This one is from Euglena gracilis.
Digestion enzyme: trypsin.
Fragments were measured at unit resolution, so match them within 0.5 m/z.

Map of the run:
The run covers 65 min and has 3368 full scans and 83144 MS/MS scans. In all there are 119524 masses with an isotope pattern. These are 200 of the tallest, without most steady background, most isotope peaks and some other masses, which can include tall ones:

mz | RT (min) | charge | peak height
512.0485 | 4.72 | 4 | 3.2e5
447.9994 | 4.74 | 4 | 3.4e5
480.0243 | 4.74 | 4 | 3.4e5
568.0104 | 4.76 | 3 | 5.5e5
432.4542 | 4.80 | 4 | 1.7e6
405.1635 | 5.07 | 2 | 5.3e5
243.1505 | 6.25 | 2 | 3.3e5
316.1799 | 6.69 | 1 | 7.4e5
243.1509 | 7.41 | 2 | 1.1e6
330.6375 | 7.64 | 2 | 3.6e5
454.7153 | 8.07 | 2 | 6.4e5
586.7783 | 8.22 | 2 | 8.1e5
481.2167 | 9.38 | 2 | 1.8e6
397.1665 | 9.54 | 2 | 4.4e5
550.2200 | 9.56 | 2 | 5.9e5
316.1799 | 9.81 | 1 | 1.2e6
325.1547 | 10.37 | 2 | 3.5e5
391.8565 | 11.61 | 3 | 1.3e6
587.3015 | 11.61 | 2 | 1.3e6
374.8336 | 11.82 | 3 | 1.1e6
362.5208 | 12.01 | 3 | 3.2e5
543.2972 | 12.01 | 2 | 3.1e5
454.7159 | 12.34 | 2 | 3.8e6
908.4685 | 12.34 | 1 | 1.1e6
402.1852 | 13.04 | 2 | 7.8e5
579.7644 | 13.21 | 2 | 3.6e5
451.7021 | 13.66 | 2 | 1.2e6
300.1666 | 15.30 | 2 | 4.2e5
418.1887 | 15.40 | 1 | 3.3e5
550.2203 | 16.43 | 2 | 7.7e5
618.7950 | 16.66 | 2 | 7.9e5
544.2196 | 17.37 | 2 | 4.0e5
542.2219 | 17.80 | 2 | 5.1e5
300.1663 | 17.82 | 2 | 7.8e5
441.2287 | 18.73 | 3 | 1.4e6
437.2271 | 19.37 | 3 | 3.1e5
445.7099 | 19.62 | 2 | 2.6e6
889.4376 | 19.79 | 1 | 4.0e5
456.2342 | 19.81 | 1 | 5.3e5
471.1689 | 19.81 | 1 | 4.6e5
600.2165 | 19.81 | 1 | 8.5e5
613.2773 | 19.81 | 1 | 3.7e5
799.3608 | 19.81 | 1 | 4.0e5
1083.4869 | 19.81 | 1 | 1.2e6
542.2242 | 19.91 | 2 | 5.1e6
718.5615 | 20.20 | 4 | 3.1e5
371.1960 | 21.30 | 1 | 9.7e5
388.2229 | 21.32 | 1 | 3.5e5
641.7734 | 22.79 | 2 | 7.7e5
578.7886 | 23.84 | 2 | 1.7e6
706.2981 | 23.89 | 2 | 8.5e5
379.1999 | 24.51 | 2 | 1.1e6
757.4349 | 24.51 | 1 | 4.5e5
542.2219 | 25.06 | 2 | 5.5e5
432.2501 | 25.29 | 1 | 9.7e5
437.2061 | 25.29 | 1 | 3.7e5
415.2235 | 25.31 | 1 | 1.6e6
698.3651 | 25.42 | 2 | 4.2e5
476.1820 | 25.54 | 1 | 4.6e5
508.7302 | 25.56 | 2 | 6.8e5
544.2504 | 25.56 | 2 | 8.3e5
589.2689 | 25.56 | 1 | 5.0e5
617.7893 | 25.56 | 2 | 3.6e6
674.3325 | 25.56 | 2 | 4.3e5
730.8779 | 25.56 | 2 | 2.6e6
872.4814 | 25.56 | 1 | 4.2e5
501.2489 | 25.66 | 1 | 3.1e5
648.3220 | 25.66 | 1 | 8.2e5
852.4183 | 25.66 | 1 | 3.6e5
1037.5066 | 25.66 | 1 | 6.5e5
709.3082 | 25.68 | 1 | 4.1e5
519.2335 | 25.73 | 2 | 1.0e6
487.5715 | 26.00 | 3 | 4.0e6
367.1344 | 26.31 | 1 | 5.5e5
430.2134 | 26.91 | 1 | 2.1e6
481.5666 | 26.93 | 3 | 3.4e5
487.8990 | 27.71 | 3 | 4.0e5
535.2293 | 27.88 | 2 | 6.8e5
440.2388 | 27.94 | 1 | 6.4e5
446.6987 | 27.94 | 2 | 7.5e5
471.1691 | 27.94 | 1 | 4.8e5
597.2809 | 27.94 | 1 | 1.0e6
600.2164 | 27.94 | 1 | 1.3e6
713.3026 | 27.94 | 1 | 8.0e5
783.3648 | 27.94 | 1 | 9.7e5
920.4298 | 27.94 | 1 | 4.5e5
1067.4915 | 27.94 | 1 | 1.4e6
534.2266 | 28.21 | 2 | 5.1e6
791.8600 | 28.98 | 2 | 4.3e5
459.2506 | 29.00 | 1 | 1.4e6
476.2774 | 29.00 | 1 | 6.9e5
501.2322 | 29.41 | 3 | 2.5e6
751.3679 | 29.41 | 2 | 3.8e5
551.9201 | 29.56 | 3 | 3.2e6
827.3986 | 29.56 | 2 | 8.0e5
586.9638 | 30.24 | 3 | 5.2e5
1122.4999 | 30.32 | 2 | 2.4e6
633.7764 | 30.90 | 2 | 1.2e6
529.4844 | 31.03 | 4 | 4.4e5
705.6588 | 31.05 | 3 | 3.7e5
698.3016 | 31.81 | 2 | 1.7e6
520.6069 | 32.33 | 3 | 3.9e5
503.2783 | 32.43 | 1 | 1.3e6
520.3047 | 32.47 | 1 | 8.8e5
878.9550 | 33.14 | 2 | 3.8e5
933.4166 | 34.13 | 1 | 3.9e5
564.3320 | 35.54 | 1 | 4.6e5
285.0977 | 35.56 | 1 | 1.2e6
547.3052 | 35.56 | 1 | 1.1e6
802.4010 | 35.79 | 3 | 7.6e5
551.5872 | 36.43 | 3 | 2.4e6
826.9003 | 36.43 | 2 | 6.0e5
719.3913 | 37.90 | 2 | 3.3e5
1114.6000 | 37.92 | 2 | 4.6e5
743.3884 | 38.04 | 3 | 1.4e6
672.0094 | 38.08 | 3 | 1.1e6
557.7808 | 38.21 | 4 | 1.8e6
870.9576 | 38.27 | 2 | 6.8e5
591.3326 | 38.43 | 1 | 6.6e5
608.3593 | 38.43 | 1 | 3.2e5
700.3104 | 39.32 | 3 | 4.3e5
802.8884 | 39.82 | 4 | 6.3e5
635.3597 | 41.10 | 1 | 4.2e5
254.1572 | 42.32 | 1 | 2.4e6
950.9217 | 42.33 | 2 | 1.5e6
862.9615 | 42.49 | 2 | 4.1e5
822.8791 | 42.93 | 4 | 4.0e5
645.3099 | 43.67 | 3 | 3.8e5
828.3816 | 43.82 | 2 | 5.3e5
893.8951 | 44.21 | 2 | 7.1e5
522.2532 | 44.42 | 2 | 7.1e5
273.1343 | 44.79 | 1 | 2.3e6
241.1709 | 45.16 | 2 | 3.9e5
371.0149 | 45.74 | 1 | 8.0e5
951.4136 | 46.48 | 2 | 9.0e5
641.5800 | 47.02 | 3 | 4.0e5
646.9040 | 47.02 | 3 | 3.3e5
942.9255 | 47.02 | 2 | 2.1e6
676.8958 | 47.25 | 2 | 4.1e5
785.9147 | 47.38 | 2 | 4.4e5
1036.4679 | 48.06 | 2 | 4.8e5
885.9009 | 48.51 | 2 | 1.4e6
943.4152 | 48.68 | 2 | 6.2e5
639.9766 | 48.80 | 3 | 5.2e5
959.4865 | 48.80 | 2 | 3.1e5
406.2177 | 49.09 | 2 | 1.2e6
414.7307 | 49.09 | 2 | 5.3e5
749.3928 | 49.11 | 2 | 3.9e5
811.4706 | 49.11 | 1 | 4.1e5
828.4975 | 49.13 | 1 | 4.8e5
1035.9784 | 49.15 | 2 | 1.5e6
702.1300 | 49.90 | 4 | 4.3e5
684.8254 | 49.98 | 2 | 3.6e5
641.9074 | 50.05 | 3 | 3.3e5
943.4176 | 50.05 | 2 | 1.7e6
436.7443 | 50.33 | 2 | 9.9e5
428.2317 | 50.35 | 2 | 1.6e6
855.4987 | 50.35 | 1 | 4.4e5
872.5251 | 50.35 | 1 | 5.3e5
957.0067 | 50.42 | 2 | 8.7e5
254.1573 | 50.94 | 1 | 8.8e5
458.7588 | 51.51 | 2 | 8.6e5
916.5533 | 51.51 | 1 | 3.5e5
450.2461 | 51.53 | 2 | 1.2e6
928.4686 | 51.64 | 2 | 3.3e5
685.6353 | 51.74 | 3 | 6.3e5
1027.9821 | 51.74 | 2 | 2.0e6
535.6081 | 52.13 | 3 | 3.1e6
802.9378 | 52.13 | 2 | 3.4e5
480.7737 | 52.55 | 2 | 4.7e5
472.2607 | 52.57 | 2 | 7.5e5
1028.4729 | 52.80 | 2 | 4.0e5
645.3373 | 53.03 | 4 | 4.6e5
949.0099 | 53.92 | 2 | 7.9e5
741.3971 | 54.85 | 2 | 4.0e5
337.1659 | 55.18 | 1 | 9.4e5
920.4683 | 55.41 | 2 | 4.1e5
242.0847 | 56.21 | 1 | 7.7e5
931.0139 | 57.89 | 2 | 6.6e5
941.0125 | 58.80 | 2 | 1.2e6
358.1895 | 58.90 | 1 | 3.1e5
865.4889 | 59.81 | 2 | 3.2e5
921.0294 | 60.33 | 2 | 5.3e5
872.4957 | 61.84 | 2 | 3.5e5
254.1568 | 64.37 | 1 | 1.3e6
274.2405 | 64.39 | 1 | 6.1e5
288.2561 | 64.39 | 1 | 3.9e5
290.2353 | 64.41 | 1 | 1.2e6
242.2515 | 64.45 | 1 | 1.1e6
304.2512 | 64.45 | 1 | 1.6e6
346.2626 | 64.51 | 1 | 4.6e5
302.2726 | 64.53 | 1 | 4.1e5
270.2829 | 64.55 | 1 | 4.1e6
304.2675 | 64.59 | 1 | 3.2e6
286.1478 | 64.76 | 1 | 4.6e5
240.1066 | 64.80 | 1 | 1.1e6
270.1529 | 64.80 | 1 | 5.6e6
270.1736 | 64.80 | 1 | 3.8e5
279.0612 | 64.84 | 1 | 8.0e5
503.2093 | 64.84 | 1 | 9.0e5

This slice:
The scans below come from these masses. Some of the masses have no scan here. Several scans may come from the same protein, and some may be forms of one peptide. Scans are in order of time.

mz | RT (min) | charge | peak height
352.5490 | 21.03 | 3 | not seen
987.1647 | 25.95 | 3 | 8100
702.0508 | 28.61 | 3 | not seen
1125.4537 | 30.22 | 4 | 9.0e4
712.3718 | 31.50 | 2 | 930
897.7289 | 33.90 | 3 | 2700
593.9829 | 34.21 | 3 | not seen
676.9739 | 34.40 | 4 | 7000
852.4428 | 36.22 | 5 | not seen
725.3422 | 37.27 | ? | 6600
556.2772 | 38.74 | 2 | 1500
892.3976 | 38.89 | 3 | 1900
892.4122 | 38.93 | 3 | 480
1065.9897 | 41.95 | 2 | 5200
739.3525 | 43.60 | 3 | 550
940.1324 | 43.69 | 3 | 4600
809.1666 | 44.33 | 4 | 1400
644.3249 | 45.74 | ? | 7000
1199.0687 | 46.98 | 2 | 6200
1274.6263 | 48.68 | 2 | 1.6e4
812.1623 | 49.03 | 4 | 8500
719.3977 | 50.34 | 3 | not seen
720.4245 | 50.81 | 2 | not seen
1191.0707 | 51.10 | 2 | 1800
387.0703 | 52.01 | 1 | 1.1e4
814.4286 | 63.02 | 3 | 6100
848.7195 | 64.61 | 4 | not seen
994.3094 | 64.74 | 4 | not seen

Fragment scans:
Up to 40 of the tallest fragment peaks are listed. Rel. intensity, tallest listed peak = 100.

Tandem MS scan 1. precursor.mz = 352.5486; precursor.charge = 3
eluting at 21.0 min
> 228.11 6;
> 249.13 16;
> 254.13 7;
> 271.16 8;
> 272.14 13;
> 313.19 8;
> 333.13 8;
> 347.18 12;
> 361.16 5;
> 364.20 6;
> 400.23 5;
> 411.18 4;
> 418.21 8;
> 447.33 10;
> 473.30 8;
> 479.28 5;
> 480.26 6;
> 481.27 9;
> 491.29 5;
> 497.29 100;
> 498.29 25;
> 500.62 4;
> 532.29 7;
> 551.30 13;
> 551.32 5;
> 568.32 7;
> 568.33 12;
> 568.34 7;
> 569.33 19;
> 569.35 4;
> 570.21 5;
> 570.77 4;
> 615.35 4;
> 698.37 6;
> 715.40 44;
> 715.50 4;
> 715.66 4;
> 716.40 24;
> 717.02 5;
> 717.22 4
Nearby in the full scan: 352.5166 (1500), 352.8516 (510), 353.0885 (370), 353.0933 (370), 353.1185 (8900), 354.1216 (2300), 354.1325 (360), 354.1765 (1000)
Possible peptides: {"LGGIFAPKPR": 0.95}
Ions assigned:
- 228.11: b3
- 249.13: y4(2+)
- 254.13: y2-H2O
- 271.16: b6-H2O(2+)
- 272.14: y2
- 400.23: y3
- 479.28: y4-H2O
- 480.26: y4-NH3
- 497.29: y4
- 498.29: y4 M+1
- 551.30: y5-NH3
- 568.33: y5
- 715.40: y6

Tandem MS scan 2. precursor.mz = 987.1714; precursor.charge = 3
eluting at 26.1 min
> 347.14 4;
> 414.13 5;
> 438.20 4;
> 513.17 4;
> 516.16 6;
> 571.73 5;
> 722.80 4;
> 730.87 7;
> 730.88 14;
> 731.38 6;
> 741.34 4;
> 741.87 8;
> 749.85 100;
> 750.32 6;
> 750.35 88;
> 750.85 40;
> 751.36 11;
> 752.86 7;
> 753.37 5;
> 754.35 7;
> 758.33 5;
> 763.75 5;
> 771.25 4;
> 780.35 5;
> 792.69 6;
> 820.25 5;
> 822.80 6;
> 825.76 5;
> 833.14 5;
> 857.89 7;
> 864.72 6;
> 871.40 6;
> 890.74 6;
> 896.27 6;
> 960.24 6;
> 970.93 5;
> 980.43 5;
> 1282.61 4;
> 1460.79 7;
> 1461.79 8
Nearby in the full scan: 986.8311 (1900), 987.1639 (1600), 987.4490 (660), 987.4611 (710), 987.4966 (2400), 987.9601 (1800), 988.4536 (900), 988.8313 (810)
Possible peptides: {"FFVLYSNLPSAMKAM(ox)EKFNGRFFAK": 0.50, "FFVLYSNLPSAM(ox)KAMEKFNGRFFAK": 0.10}
Positional isomers that this scan does not fully resolve.
Ions assigned, assuming the first:
- 347.14: y3-H2O
- 730.88: y12(2+)
- 741.87: b13-NH3(2+)
- 749.85: b13(2+)
- 871.40: b7
- 1461.79: y12

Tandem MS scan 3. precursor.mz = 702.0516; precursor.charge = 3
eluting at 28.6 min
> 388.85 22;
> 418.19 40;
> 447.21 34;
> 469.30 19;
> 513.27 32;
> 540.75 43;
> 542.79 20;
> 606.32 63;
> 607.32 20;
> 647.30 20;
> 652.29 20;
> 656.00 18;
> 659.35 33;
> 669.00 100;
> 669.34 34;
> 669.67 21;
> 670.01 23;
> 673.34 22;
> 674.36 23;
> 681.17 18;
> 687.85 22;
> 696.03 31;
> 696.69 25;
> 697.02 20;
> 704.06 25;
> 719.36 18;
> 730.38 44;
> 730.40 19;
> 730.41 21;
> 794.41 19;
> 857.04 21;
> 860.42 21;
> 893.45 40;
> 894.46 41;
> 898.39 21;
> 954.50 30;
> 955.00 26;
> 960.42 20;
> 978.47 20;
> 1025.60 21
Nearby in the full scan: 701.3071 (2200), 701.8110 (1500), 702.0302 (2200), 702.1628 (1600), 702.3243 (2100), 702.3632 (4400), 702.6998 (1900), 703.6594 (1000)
Possible peptides: {"VPKDIKTSGVWYAQISPSK": 0.90}
Ions assigned:
- 418.19: y4
- 447.21: y8(2+)
- 513.27: b10(2+)
- 540.75: y9(2+)
- 606.32: b11(2+)
- 659.35: y6
- 669.00: y18(3+)
- 687.85: b12(2+)
- 696.03: parent-H2O(3+)
- 730.38: y7
- 893.45: y8
- 954.50: y17(2+)
- 1025.60: b10

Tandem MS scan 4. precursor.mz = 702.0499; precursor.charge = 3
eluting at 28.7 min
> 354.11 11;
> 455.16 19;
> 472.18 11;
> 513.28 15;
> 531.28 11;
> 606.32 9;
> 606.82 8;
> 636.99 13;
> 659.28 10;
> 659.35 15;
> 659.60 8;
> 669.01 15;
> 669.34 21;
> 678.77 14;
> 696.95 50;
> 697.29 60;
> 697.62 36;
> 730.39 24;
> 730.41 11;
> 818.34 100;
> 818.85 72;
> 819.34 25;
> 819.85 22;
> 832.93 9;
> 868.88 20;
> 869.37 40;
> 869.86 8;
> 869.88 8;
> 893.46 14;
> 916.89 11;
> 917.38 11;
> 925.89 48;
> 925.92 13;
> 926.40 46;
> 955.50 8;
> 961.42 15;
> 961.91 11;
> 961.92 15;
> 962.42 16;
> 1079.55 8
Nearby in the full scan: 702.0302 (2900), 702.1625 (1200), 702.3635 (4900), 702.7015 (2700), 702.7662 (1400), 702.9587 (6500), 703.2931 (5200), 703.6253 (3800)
Same precursor as scan 3 and at about the same time. Shared peaks include scan 3's b11(2+), y6, y7, y8 and y18(3+).
Possible peptides: {"VPKDIKTSGVWYAQISPSK": 0.90}
Ions assigned:
- 513.28: b10(2+) or y5-H2O
- 531.28: y5
- 606.32: b11(2+)
- 636.99: y17(3+)
- 659.35: y6
- 669.34: y18(3+)
- 730.39: y7
- 832.93: y15(2+)
- 869.37: b8
- 893.46: y8
- 926.40: b9
- 1079.55: y9

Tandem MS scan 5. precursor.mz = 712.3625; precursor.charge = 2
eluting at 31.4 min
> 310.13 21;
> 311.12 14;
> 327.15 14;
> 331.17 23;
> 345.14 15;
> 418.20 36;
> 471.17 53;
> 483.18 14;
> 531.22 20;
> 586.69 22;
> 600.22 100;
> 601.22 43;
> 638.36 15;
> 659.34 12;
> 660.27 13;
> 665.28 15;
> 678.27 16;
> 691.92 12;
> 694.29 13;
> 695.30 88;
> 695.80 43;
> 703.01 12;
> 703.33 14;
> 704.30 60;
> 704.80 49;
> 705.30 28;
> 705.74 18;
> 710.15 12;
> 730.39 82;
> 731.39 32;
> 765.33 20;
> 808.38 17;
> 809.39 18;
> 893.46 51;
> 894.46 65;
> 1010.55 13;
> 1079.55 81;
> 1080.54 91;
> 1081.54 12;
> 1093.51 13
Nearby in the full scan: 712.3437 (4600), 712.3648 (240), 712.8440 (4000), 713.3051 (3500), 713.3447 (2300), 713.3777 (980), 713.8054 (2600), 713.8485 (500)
Relative to scan 4, this peptide measures about 680.42 Da lighter. Shared peaks include that scan's y6, y7, y8 and y9.
Possible peptides: {"TSGVWYAQISPSK": 0.99}
Ions assigned:
- 327.15: b4-H2O
- 331.17: y3
- 345.14: b4
- 418.20: y4
- 531.22: b5 or y5
- 659.34: y6
- 694.29: b6
- 703.33: parent-H2O(2+)
- 704.30: parent-NH3(2+)
- 730.39: y7
- 731.39: y7 M+1
- 765.33: b7
- 893.46: y8
- 1079.55: y9
- 1093.51: b10

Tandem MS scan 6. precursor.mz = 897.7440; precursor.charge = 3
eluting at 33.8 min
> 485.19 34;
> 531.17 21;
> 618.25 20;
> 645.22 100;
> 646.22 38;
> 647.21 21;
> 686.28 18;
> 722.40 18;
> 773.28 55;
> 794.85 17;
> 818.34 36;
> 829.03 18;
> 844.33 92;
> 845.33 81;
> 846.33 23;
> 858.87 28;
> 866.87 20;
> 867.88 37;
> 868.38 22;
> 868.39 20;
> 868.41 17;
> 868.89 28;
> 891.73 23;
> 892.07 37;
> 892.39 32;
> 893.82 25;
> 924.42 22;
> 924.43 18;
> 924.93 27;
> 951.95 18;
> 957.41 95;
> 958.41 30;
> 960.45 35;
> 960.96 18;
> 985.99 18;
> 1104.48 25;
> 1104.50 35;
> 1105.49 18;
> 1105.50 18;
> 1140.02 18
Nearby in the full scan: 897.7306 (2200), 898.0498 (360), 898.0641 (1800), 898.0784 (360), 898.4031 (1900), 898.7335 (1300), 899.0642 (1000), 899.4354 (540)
Possible peptides: {"EDANTK(gg)SVVDGTGAQFIAQC(cam)YM(ox)R": 0.90}
Ions assigned:
- 485.19: y3
- 531.17: b5
- 645.22: y4
- 646.22: y4 M+1
- 686.28: b13-NH3(2+) or b13-H2O(2+)
- 773.28: y5 or b6
- 794.85: b15(2+)
- 844.33: y6
- 866.87: y15(2+)
- 867.88: b16(2+)
- 892.07: parent-H2O(3+)
- 924.93: b17(2+)
- 957.41: y7
- 958.41: y7 M+1
- 1104.50: y8
- 1105.49: y8 M+1

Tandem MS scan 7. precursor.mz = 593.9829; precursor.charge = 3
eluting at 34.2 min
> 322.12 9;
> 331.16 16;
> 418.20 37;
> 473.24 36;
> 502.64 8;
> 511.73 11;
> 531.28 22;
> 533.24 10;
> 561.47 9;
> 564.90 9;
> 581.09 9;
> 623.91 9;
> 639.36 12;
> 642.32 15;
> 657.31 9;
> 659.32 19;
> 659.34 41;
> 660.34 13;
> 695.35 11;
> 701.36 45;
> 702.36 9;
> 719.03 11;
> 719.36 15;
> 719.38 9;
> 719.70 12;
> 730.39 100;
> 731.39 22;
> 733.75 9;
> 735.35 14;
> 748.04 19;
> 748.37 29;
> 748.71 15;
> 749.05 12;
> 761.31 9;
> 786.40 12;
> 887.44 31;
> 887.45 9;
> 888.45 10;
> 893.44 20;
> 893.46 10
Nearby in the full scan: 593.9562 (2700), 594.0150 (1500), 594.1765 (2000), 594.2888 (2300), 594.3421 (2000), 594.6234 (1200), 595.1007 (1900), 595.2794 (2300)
Relative to scan 4, the neutral mass is about 324.20 Da lighter. Recurring here: scan 4's y5, y6, y7 and y8.
Possible peptides: {"DIKTSGVWYAQISPSK": 0.90}
Ions assigned:
- 331.16: y3
- 418.20: y4
- 531.28: y5
- 561.47: b10(2+)
- 642.32: y6-NH3
- 659.34: y6
- 660.34: y6 M+1
- 701.36: b7
- 702.36: b7 M+1
- 730.39: y7
- 731.39: y7 M+1
- 887.44: b8
- 893.44: y8

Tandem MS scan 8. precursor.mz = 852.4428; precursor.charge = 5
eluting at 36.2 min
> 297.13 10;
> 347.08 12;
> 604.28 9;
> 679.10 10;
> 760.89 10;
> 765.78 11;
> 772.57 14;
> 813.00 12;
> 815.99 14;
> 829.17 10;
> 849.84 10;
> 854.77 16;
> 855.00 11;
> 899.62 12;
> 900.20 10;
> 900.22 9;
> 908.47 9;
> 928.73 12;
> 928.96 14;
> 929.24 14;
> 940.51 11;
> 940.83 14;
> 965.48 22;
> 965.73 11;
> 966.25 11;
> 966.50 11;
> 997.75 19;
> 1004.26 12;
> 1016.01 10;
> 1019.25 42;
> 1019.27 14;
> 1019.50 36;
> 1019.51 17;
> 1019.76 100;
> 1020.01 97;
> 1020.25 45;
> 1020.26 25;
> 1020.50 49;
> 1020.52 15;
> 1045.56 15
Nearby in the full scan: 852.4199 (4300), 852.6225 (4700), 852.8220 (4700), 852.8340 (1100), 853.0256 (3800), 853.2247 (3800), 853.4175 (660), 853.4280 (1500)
Possible peptides: not identified

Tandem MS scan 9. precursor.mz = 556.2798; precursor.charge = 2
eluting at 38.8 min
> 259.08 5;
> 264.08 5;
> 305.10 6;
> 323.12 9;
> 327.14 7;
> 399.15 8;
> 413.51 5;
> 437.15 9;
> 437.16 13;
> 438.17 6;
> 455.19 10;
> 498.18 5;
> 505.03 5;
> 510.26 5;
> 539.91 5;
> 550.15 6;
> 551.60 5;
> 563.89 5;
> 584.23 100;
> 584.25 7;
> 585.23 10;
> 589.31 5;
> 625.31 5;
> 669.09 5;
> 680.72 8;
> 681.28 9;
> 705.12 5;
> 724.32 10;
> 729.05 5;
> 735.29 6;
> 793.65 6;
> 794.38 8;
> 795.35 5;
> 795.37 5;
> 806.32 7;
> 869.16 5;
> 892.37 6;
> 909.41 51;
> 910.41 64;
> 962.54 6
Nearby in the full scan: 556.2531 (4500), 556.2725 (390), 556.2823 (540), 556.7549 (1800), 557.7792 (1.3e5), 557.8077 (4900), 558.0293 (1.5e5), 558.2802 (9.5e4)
Possible peptides: {"NAHNFPLDLA": 0.85}
Ions assigned:
- 305.10: b3-H2O
- 323.12: b3
- 437.16: b4
- 510.26: y5-H2O
- 584.23: b5
- 681.28: b6
- 794.38: b7
- 795.35: b7 M+1
- 892.37: b8-NH3
- 909.41: b8

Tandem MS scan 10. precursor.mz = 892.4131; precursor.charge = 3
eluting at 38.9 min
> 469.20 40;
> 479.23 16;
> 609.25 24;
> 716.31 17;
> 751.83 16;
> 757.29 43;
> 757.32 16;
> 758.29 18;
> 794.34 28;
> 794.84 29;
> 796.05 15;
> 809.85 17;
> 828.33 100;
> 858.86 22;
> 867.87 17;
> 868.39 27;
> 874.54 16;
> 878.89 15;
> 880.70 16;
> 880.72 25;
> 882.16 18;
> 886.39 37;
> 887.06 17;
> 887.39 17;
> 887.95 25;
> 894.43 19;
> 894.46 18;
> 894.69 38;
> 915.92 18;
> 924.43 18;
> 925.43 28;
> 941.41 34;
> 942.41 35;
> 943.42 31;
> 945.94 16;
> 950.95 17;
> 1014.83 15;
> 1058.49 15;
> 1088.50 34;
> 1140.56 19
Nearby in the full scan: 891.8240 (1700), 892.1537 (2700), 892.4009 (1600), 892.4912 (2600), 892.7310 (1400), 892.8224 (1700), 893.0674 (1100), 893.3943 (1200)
Relative to scan 6, the neutral mass is about 15.99 Da lighter. Recurring here: that scan's b15(2+). Moved by the same mass: scan 6's y3 to 469.20, y6 to 828.33, y7 to 941.41, y8 to 1088.50.
Possible peptides: {"EDANTK(gg)SVVDGTGAQFIAQC(cam)YMR": 0.90}
Ions assigned:
- 469.20: y3
- 751.83: y13(2+)
- 757.29: y5
- 794.84: b15(2+)
- 809.85: y14(2+)
- 828.33: y6
- 858.86: y15(2+) or b16-H2O(2+)
- 868.39: b16(2+)
- 886.39: parent-H2O(3+)
- 924.43: b17(2+) or y7-NH3
- 941.41: y7
- 942.41: b8-NH3
- 950.95: b18-H2O(2+)
- 1058.49: b9
- 1088.50: y8

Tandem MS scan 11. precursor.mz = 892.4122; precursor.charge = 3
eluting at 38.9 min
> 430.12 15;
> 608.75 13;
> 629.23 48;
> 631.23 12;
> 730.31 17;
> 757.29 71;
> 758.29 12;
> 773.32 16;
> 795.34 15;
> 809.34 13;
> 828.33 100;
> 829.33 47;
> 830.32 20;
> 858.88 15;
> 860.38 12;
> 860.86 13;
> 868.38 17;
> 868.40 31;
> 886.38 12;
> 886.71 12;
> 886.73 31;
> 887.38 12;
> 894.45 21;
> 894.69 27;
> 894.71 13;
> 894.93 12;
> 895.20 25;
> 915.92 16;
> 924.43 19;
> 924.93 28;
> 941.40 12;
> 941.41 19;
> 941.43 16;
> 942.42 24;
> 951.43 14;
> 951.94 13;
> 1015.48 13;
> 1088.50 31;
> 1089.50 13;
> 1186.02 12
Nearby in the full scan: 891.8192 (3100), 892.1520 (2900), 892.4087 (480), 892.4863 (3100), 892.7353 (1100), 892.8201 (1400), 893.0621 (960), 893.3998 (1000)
The same precursor as scan 10 and at about the same time. Shared peaks include that scan's b16(2+), y5, y6, y7 and y8.
Possible peptides: {"EDANTK(gg)SVVDGTGAQFIAQC(cam)YMR": 0.99}
Ions assigned:
- 430.12: b4
- 608.75: y9(2+)
- 629.23: y4
- 730.31: b14(2+)
- 757.29: y5
- 758.29: y5 M+1
- 773.32: b6
- 809.34: y14(2+)
- 828.33: y6
- 829.33: y6 M+1
- 858.88: y15(2+) or b16-H2O(2+)
- 860.38: b7
- 868.40: b16(2+)
- 886.73: parent-H2O(3+)
- 924.93: b17(2+)
- 941.41: y7
- 942.42: b8-NH3
- 951.94: y17(2+)
- 1088.50: y8
- 1089.50: y8 M+1
- 1186.02: b21(2+)

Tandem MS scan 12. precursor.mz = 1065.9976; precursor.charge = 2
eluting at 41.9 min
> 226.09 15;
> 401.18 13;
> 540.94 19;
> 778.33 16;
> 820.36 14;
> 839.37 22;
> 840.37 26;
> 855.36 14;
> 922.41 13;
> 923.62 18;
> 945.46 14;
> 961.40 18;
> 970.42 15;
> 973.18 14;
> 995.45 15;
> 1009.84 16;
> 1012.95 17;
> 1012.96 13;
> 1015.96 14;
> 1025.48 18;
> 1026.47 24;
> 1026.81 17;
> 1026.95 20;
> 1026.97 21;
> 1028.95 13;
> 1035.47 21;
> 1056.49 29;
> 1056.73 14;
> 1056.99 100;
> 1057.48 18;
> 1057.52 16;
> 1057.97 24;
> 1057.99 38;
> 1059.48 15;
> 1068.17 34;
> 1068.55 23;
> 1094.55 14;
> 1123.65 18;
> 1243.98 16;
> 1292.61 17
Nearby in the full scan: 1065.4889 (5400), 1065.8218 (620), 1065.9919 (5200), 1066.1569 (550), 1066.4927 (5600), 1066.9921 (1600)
Possible peptides: none found

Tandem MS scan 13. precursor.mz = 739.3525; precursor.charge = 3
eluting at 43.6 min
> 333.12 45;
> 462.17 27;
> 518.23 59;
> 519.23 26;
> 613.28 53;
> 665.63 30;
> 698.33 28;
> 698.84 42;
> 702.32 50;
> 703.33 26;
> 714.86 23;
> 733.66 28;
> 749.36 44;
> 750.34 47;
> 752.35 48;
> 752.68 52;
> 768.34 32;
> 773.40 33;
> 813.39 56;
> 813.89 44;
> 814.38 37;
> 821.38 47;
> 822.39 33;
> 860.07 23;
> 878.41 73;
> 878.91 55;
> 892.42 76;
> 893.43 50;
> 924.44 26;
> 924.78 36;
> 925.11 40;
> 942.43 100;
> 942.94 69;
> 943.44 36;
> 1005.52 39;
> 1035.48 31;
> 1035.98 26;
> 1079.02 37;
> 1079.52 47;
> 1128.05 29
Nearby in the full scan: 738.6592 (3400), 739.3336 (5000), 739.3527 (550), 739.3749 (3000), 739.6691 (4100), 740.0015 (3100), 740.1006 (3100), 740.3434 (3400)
Possible peptides: {"FGQEEETYNIIAAHAYFGR": 0.99}
Ions assigned:
- 333.12: b3
- 462.17: b4
- 613.28: y5
- 665.63: y17-H2O(3+) or y17-NH3(3+)
- 698.33: y12(2+) or b12(2+)
- 749.36: y13(2+)
- 750.34: y6
- 813.39: y14(2+)
- 821.38: y7
- 878.41: y15(2+)
- 892.42: y8
- 893.43: y8 M+1
- 942.43: y16(2+)
- 1005.52: y9
- 1035.48: y18(2+)

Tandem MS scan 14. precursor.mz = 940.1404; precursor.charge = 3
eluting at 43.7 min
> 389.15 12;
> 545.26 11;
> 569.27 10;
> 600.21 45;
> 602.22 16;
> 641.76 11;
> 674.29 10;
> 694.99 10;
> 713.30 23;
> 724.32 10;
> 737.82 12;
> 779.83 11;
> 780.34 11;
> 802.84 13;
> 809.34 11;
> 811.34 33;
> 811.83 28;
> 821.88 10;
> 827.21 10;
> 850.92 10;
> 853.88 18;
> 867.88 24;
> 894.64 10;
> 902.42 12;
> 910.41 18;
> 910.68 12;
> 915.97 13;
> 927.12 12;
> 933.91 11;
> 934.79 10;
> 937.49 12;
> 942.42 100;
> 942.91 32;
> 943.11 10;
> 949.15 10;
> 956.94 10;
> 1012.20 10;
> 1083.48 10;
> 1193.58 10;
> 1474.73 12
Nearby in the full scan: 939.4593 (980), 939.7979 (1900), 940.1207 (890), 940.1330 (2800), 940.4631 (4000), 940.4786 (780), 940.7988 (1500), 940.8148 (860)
Possible peptides: unknown

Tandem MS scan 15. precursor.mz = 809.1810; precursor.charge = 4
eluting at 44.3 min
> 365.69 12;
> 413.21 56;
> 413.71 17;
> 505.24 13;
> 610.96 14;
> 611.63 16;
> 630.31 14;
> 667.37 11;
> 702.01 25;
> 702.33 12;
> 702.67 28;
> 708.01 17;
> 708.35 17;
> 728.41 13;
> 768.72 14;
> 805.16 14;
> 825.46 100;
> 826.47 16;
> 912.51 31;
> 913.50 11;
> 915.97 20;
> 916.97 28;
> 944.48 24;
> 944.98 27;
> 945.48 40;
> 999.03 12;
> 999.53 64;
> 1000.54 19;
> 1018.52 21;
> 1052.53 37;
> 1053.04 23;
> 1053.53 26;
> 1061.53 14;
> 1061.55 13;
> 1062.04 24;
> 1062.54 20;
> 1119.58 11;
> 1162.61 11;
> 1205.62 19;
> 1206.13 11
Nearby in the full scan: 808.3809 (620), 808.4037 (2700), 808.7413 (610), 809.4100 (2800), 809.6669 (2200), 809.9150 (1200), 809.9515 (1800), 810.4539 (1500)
Possible peptides: none found

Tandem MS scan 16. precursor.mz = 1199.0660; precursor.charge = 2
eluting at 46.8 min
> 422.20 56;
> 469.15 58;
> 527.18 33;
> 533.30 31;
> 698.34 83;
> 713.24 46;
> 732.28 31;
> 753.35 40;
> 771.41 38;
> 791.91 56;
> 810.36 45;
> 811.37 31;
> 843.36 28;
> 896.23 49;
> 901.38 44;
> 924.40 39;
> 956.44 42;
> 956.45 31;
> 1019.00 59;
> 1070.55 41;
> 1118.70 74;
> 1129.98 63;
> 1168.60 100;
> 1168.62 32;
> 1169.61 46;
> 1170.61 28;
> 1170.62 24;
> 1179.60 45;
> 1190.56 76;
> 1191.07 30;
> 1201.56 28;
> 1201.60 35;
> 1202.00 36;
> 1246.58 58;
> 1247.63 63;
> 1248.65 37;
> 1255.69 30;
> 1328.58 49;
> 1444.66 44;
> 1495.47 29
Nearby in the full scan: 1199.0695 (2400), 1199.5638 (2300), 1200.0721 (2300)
Possible peptides: {"AAAQGNGC(cam)ILLVSMSNPM(ox)YDIR": 0.85}
Ions assigned:
- 713.24: y5 or b8-NH3
- 810.36: y6
- 843.36: b9
- 924.40: y7
- 956.44: b10
- 1168.60: b12
- 1255.69: b13
- 1328.58: y11

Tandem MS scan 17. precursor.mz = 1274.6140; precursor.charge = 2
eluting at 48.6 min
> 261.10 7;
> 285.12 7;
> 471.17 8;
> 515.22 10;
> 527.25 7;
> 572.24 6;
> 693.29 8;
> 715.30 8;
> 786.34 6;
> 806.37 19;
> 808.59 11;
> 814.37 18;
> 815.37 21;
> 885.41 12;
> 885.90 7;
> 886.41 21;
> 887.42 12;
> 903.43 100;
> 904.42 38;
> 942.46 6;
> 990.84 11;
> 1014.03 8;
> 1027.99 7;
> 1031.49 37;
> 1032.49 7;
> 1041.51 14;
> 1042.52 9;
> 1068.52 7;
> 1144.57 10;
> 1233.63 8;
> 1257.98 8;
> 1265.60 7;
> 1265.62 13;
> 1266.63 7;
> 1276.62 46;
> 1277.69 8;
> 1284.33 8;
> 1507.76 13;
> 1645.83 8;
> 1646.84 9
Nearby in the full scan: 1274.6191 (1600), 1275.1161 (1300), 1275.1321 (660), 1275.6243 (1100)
Possible peptides: {"VNAETGEIAGVFESIQPSDTDLGAK": 0.99}
Ions assigned:
- 285.12: b3
- 515.22: b5
- 572.24: b6
- 786.34: a8
- 806.37: y8
- 814.37: b8
- 885.41: b9
- 886.41: y9-NH3
- 887.42: y9-NH3 M+1
- 903.43: y9
- 904.42: y9 M+1
- 942.46: b10
- 1031.49: y10
- 1032.49: y10 M+1
- 1041.51: b11
- 1042.52: b11 M+1
- 1068.52: y21(2+)
- 1144.57: y11
- 1265.62: parent-H2O(2+)
- 1507.76: y14
- 1646.84: y16-NH3

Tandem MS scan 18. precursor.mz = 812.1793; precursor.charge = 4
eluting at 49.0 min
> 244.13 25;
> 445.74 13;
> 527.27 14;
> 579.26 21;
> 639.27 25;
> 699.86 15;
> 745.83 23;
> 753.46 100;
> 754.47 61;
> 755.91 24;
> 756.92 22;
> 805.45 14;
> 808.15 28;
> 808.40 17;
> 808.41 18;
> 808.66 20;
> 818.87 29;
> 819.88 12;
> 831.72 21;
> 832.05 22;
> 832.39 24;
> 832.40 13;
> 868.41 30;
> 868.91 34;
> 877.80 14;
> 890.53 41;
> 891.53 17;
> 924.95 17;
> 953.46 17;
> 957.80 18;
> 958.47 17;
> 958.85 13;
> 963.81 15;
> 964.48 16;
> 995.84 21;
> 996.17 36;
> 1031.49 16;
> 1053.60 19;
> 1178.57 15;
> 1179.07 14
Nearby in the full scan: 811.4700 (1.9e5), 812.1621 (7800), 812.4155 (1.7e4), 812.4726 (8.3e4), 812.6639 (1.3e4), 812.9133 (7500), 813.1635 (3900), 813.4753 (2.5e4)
Possible peptides: {"DAADNKFATRADNVFVIGSSIYHPLVSLPK": 0.90}
Ions assigned:
- 244.13: y2
- 445.74: y8(2+)
- 527.27: y9(2+)
- 639.27: b12(2+) or y6-NH3
- 753.46: y7
- 754.47: y7 M+1
- 755.91: y14(2+)
- 818.87: b15(2+)
- 832.05: b23(3+)
- 868.91: b16(2+)
- 890.53: y8
- 891.53: y8 M+1
- 924.95: b17(2+)
- 953.46: b18(2+)
- 1031.49: b20-H2O(2+)
- 1053.60: y9
- 1178.57: b22(2+)

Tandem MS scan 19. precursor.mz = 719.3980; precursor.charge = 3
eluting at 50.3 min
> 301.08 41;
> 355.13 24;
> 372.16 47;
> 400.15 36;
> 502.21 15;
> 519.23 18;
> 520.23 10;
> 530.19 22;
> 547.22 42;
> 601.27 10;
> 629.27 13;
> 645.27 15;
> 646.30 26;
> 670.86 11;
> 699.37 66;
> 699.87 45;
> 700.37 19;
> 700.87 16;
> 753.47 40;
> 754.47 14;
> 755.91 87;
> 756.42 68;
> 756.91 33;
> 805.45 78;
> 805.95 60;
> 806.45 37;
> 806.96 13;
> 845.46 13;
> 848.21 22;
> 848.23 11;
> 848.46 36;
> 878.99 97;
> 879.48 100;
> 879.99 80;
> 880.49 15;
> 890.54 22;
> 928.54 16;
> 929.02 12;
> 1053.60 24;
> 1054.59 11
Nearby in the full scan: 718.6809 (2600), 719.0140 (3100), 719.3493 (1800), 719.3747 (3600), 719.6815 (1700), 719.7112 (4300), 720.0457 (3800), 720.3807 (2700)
Against scan 18, this peptide measures about 1089.52 Da lighter. Shared peaks include scan 18's y7, y8, y9 and y14(2+).
Possible peptides: {"ADNVFVIGSSIYHPLVSLPK": 0.99}
Ions assigned:
- 301.08: b3
- 400.15: b4
- 519.23: a5
- 530.19: b5-NH3
- 547.22: b5
- 629.27: b6-NH3
- 646.30: b6
- 670.86: y12(2+)
- 699.37: y13(2+)
- 753.47: y7
- 754.47: y7 M+1
- 755.91: y14(2+)
- 805.45: y15(2+)
- 879.48: y16(2+)
- 890.54: y8
- 928.54: y17(2+)
- 1053.60: y9
- 1054.59: y9 M+1

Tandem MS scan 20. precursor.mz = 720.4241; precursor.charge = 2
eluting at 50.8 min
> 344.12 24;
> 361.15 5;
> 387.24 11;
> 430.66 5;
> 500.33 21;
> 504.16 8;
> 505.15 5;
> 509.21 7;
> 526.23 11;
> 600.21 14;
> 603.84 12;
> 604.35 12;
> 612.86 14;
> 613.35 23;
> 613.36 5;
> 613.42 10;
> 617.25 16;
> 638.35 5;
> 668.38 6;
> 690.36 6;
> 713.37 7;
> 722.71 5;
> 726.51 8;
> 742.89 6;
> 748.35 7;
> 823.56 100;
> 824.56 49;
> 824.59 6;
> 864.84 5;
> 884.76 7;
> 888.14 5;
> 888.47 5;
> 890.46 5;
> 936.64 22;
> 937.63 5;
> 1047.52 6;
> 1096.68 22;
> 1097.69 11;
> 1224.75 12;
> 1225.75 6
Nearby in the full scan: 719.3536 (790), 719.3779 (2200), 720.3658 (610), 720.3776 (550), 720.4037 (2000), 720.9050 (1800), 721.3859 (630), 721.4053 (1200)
Possible peptides: {"SQQC(cam)LPLILIVR": 0.99}
Ions assigned:
- 344.12: b3
- 387.24: y3
- 500.33: y4
- 504.16: b4
- 600.21: b5-NH3
- 612.86: y10(2+)
- 613.35: y5
- 617.25: b5
- 726.51: y6
- 823.56: y7
- 824.56: y7 M+1
- 936.64: y8
- 937.63: y8 M+1
- 1096.68: y9
- 1097.69: y9 M+1
- 1224.75: y10
- 1225.75: y10 M+1

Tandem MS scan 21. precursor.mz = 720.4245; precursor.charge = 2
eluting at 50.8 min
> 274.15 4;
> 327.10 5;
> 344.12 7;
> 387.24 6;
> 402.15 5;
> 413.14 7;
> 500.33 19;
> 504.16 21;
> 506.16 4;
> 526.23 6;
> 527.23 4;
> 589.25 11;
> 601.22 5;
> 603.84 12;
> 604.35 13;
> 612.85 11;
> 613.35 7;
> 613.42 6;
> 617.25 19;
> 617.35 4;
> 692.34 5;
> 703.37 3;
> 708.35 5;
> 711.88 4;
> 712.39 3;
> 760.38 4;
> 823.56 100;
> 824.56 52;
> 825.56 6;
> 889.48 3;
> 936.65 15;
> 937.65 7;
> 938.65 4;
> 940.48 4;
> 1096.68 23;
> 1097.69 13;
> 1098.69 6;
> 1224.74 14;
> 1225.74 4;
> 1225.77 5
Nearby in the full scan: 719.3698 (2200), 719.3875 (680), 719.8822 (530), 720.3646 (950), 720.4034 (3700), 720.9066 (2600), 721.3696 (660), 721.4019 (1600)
Same precursor as scan 20 and at about the same time. The peaks in common include scan 20's y3, y4, y5, y7, y8, y9, y10 and y10(2+).
Possible peptides: {"SQQC(cam)LPLILIVR": 0.99}
Ions assigned:
- 274.15: y2
- 327.10: b3-NH3
- 344.12: b3
- 387.24: y3
- 500.33: y4
- 504.16: b4
- 589.25: a5
- 612.85: y10(2+)
- 613.35: y5
- 617.25: b5
- 823.56: y7
- 824.56: y7 M+1
- 936.65: y8
- 937.65: y8 M+1
- 940.48: b8
- 1096.68: y9
- 1097.69: y9 M+1
- 1224.74: y10
- 1225.74: y10 M+1

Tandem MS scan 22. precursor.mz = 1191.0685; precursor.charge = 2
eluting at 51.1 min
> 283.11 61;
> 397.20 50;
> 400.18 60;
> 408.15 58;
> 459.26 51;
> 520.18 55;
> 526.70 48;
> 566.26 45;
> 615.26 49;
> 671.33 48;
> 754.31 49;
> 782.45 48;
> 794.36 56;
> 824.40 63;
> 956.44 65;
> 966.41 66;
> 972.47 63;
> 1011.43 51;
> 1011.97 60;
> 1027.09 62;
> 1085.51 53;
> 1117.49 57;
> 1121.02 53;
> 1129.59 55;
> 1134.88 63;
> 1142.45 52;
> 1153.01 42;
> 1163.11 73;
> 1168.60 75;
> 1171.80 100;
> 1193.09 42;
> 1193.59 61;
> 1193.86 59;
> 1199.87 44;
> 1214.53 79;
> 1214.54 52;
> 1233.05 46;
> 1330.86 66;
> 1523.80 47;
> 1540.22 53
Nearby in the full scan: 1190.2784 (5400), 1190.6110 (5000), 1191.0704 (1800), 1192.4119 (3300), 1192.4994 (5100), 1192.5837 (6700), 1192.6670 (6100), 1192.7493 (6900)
Compared with scan 16, the neutral mass is about 15.99 Da lighter. Shared peaks include scan 16's b10 and b12. Shifted by that mass: scan 16's y6 to 794.36.
Possible peptides: {"AAAQGNGC(cam)ILLVSMSNPMYDIR": 0.60}
Ions assigned:
- 566.26: y4
- 794.36: y6
- 956.44: b10
- 1168.60: b12

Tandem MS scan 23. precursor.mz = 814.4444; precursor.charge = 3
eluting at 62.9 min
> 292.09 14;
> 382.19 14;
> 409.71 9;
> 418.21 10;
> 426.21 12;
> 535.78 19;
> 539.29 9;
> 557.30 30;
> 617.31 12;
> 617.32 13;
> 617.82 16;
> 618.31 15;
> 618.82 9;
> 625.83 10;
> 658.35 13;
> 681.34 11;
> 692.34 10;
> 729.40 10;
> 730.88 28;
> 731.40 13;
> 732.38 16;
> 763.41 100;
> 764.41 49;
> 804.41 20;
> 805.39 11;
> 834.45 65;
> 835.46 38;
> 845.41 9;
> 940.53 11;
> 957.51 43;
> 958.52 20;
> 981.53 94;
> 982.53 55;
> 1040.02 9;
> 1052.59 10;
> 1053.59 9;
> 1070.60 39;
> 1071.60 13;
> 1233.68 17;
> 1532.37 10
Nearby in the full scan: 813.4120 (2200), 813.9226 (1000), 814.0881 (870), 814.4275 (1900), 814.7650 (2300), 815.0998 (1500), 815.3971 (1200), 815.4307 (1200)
Possible peptides: {"TTLQITADLLYQVFAPYGVVTK": 0.90}
Ions assigned:
- 382.19: y7(2+)
- 418.21: y8(2+)
- 426.21: b4-H2O
- 535.78: b10(2+)
- 539.29: b5-H2O
- 557.30: b5
- 617.82: b11(2+)
- 658.35: b6
- 681.34: b12(2+)
- 729.40: b7
- 730.88: b13(2+)
- 763.41: y7
- 764.41: y7 M+1
- 804.41: b14(2+)
- 834.45: y8
- 835.46: y8 M+1
- 940.53: b9-NH3
- 957.51: b9
- 958.52: b9 M+1
- 981.53: y9
- 982.53: y9 M+1
- 1052.59: b10-H2O
- 1070.60: b10
- 1071.60: b10 M+1
- 1233.68: b11

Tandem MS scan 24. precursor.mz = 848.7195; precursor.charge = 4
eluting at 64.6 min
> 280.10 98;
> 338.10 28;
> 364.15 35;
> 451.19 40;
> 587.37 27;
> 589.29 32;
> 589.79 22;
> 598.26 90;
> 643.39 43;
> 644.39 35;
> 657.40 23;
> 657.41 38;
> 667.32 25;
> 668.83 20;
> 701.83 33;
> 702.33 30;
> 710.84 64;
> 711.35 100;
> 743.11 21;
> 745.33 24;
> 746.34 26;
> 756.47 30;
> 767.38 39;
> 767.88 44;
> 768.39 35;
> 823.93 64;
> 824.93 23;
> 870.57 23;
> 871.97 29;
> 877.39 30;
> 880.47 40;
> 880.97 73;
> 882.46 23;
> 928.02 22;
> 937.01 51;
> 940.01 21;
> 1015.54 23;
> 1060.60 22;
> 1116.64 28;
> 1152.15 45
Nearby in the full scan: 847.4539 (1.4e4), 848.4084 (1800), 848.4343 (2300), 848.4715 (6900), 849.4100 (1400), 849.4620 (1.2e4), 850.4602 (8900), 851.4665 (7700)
Possible peptides: {"TVELNRTSLYWGLLLIFVLAVLFSSYIFN": 0.90}
Ions assigned:
- 280.10: y2
- 451.19: b8(2+)
- 589.29: b10(2+)
- 643.39: y5
- 711.35: b12(2+)
- 767.88: b13(2+)
- 823.93: b14(2+)
- 871.97: b15-NH3(2+) or b15-H2O(2+)
- 877.39: y7
- 880.97: b15(2+)
- 928.02: b16-H2O(2+)
- 937.01: b16(2+)
- 1060.60: b18(2+)
- 1116.64: b19(2+)
- 1152.15: b20(2+)

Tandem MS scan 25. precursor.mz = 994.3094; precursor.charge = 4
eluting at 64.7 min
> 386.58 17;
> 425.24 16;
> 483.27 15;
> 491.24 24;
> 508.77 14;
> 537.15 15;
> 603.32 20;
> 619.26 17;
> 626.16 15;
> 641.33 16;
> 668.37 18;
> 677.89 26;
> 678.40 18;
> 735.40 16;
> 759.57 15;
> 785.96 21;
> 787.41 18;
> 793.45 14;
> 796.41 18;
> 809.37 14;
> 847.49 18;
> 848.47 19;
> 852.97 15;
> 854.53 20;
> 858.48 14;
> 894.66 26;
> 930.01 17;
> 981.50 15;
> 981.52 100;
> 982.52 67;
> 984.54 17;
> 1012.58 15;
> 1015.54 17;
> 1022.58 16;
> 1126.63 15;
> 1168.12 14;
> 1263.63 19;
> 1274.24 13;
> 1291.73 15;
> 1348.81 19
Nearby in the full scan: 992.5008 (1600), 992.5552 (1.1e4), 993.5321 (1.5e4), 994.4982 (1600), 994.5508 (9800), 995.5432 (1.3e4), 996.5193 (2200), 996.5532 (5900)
Possible peptides: {"LYVGWFGVLMIPTLLTAATVFIIAFIAAPPVDIDGIR": 0.60}
Ions assigned:
- 491.24: y9(2+)
- 619.26: b5
- 787.41: y7
- 981.52: y9
- 982.52: y9 M+1
- 1015.54: b19-H2O(2+)

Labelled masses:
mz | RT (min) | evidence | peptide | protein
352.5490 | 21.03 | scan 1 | LGGIFAPKPR | 40S ribosomal protein S4 (A0A7L5NVH6)
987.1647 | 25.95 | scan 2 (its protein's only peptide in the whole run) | FFVLYSNLPSAMKAM(ox)EKFNGRFFAK (only a guess) | PUF60A, if the peptide is right (rests on one peptide)
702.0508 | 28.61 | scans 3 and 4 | VPKDIKTSGVWYAQISPSK | PSBO
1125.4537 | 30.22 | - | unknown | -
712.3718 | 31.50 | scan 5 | TSGVWYAQISPSK | PSBO
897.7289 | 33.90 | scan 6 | EDANTK(gg)SVVDGTGAQFIAQC(cam)YM(ox)R | GSL1
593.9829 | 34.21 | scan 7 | DIKTSGVWYAQISPSK | PSBO
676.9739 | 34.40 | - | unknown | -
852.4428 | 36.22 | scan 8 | unknown | -
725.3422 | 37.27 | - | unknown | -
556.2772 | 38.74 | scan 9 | NAHNFPLDLA | psbA
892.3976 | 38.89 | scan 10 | EDANTK(gg)SVVDGTGAQFIAQC(cam)YMR | GSL1
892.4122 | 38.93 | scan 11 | EDANTK(gg)SVVDGTGAQFIAQC(cam)YMR | GSL1
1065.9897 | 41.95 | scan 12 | unknown | -
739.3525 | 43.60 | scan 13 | FGQEEETYNIIAAHAYFGR | psbA
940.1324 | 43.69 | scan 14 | unknown | -
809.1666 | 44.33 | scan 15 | unknown | -
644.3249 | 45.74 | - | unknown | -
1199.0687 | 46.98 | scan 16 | AAAQGNGC(cam)ILLVSMSNPM(ox)YDIR | PTBP-F
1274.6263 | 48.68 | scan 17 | VNAETGEIAGVFESIQPSDTDLGAK | PSBO
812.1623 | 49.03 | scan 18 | DAADNKFATRADNVFVIGSSIYHPLVSLPK | 40S ribosomal protein S4 (A0A7L5NVH6)
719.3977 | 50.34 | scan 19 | ADNVFVIGSSIYHPLVSLPK | 40S ribosomal protein S4 (A0A7L5NVH6)
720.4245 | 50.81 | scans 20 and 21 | SQQC(cam)LPLILIVR | 40S ribosomal protein S4 (A0A7L5NVH6)
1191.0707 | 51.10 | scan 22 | AAAQGNGC(cam)ILLVSMSNPMYDIR (uncertain) | PTBP-F, if the peptide is right
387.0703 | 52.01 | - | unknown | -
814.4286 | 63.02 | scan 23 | TTLQITADLLYQVFAPYGVVTK | PTBP-F
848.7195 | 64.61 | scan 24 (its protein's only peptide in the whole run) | TVELNRTSLYWGLLLIFVLAVLFSSYIFN | psbL (rests on one peptide)
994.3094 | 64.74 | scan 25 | LYVGWFGVLMIPTLLTAATVFIIAFIAAPPVDIDGIR (uncertain) | psbA, if the peptide is right

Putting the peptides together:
- Scans 1, 18, 19, 20 and 21: 4 peptides of 40S ribosomal protein S4 (A0A7L5NVH6, Euglena gracilis). These scans cover residues 23-32, 38-49 and 212-241 of its 271 residues.
- Scans 3, 4, 5, 7 and 17: 4 peptides of Oxygen-evolving enhancer protein 1, chloroplastic (PSBO, P46483, Euglena gracilis). These scans cover residues 295-338 of its 338 residues.
- Scans 9 and 13: 2 peptides of Photosystem II protein D1 (psbA, P06631, Euglena gracilis). These scans cover residues 240-258 and 336-345 of its 345 residues. Scan 25 may belong here too.
- Scans 16 and 23: 2 peptides of Polypyrimidine tract-binding protein 1/2 (PTBP-F, A0AA51YEB0, Euglena gracilis). These scans cover residues 89-132 of its 335 residues. Scan 22 may belong here too.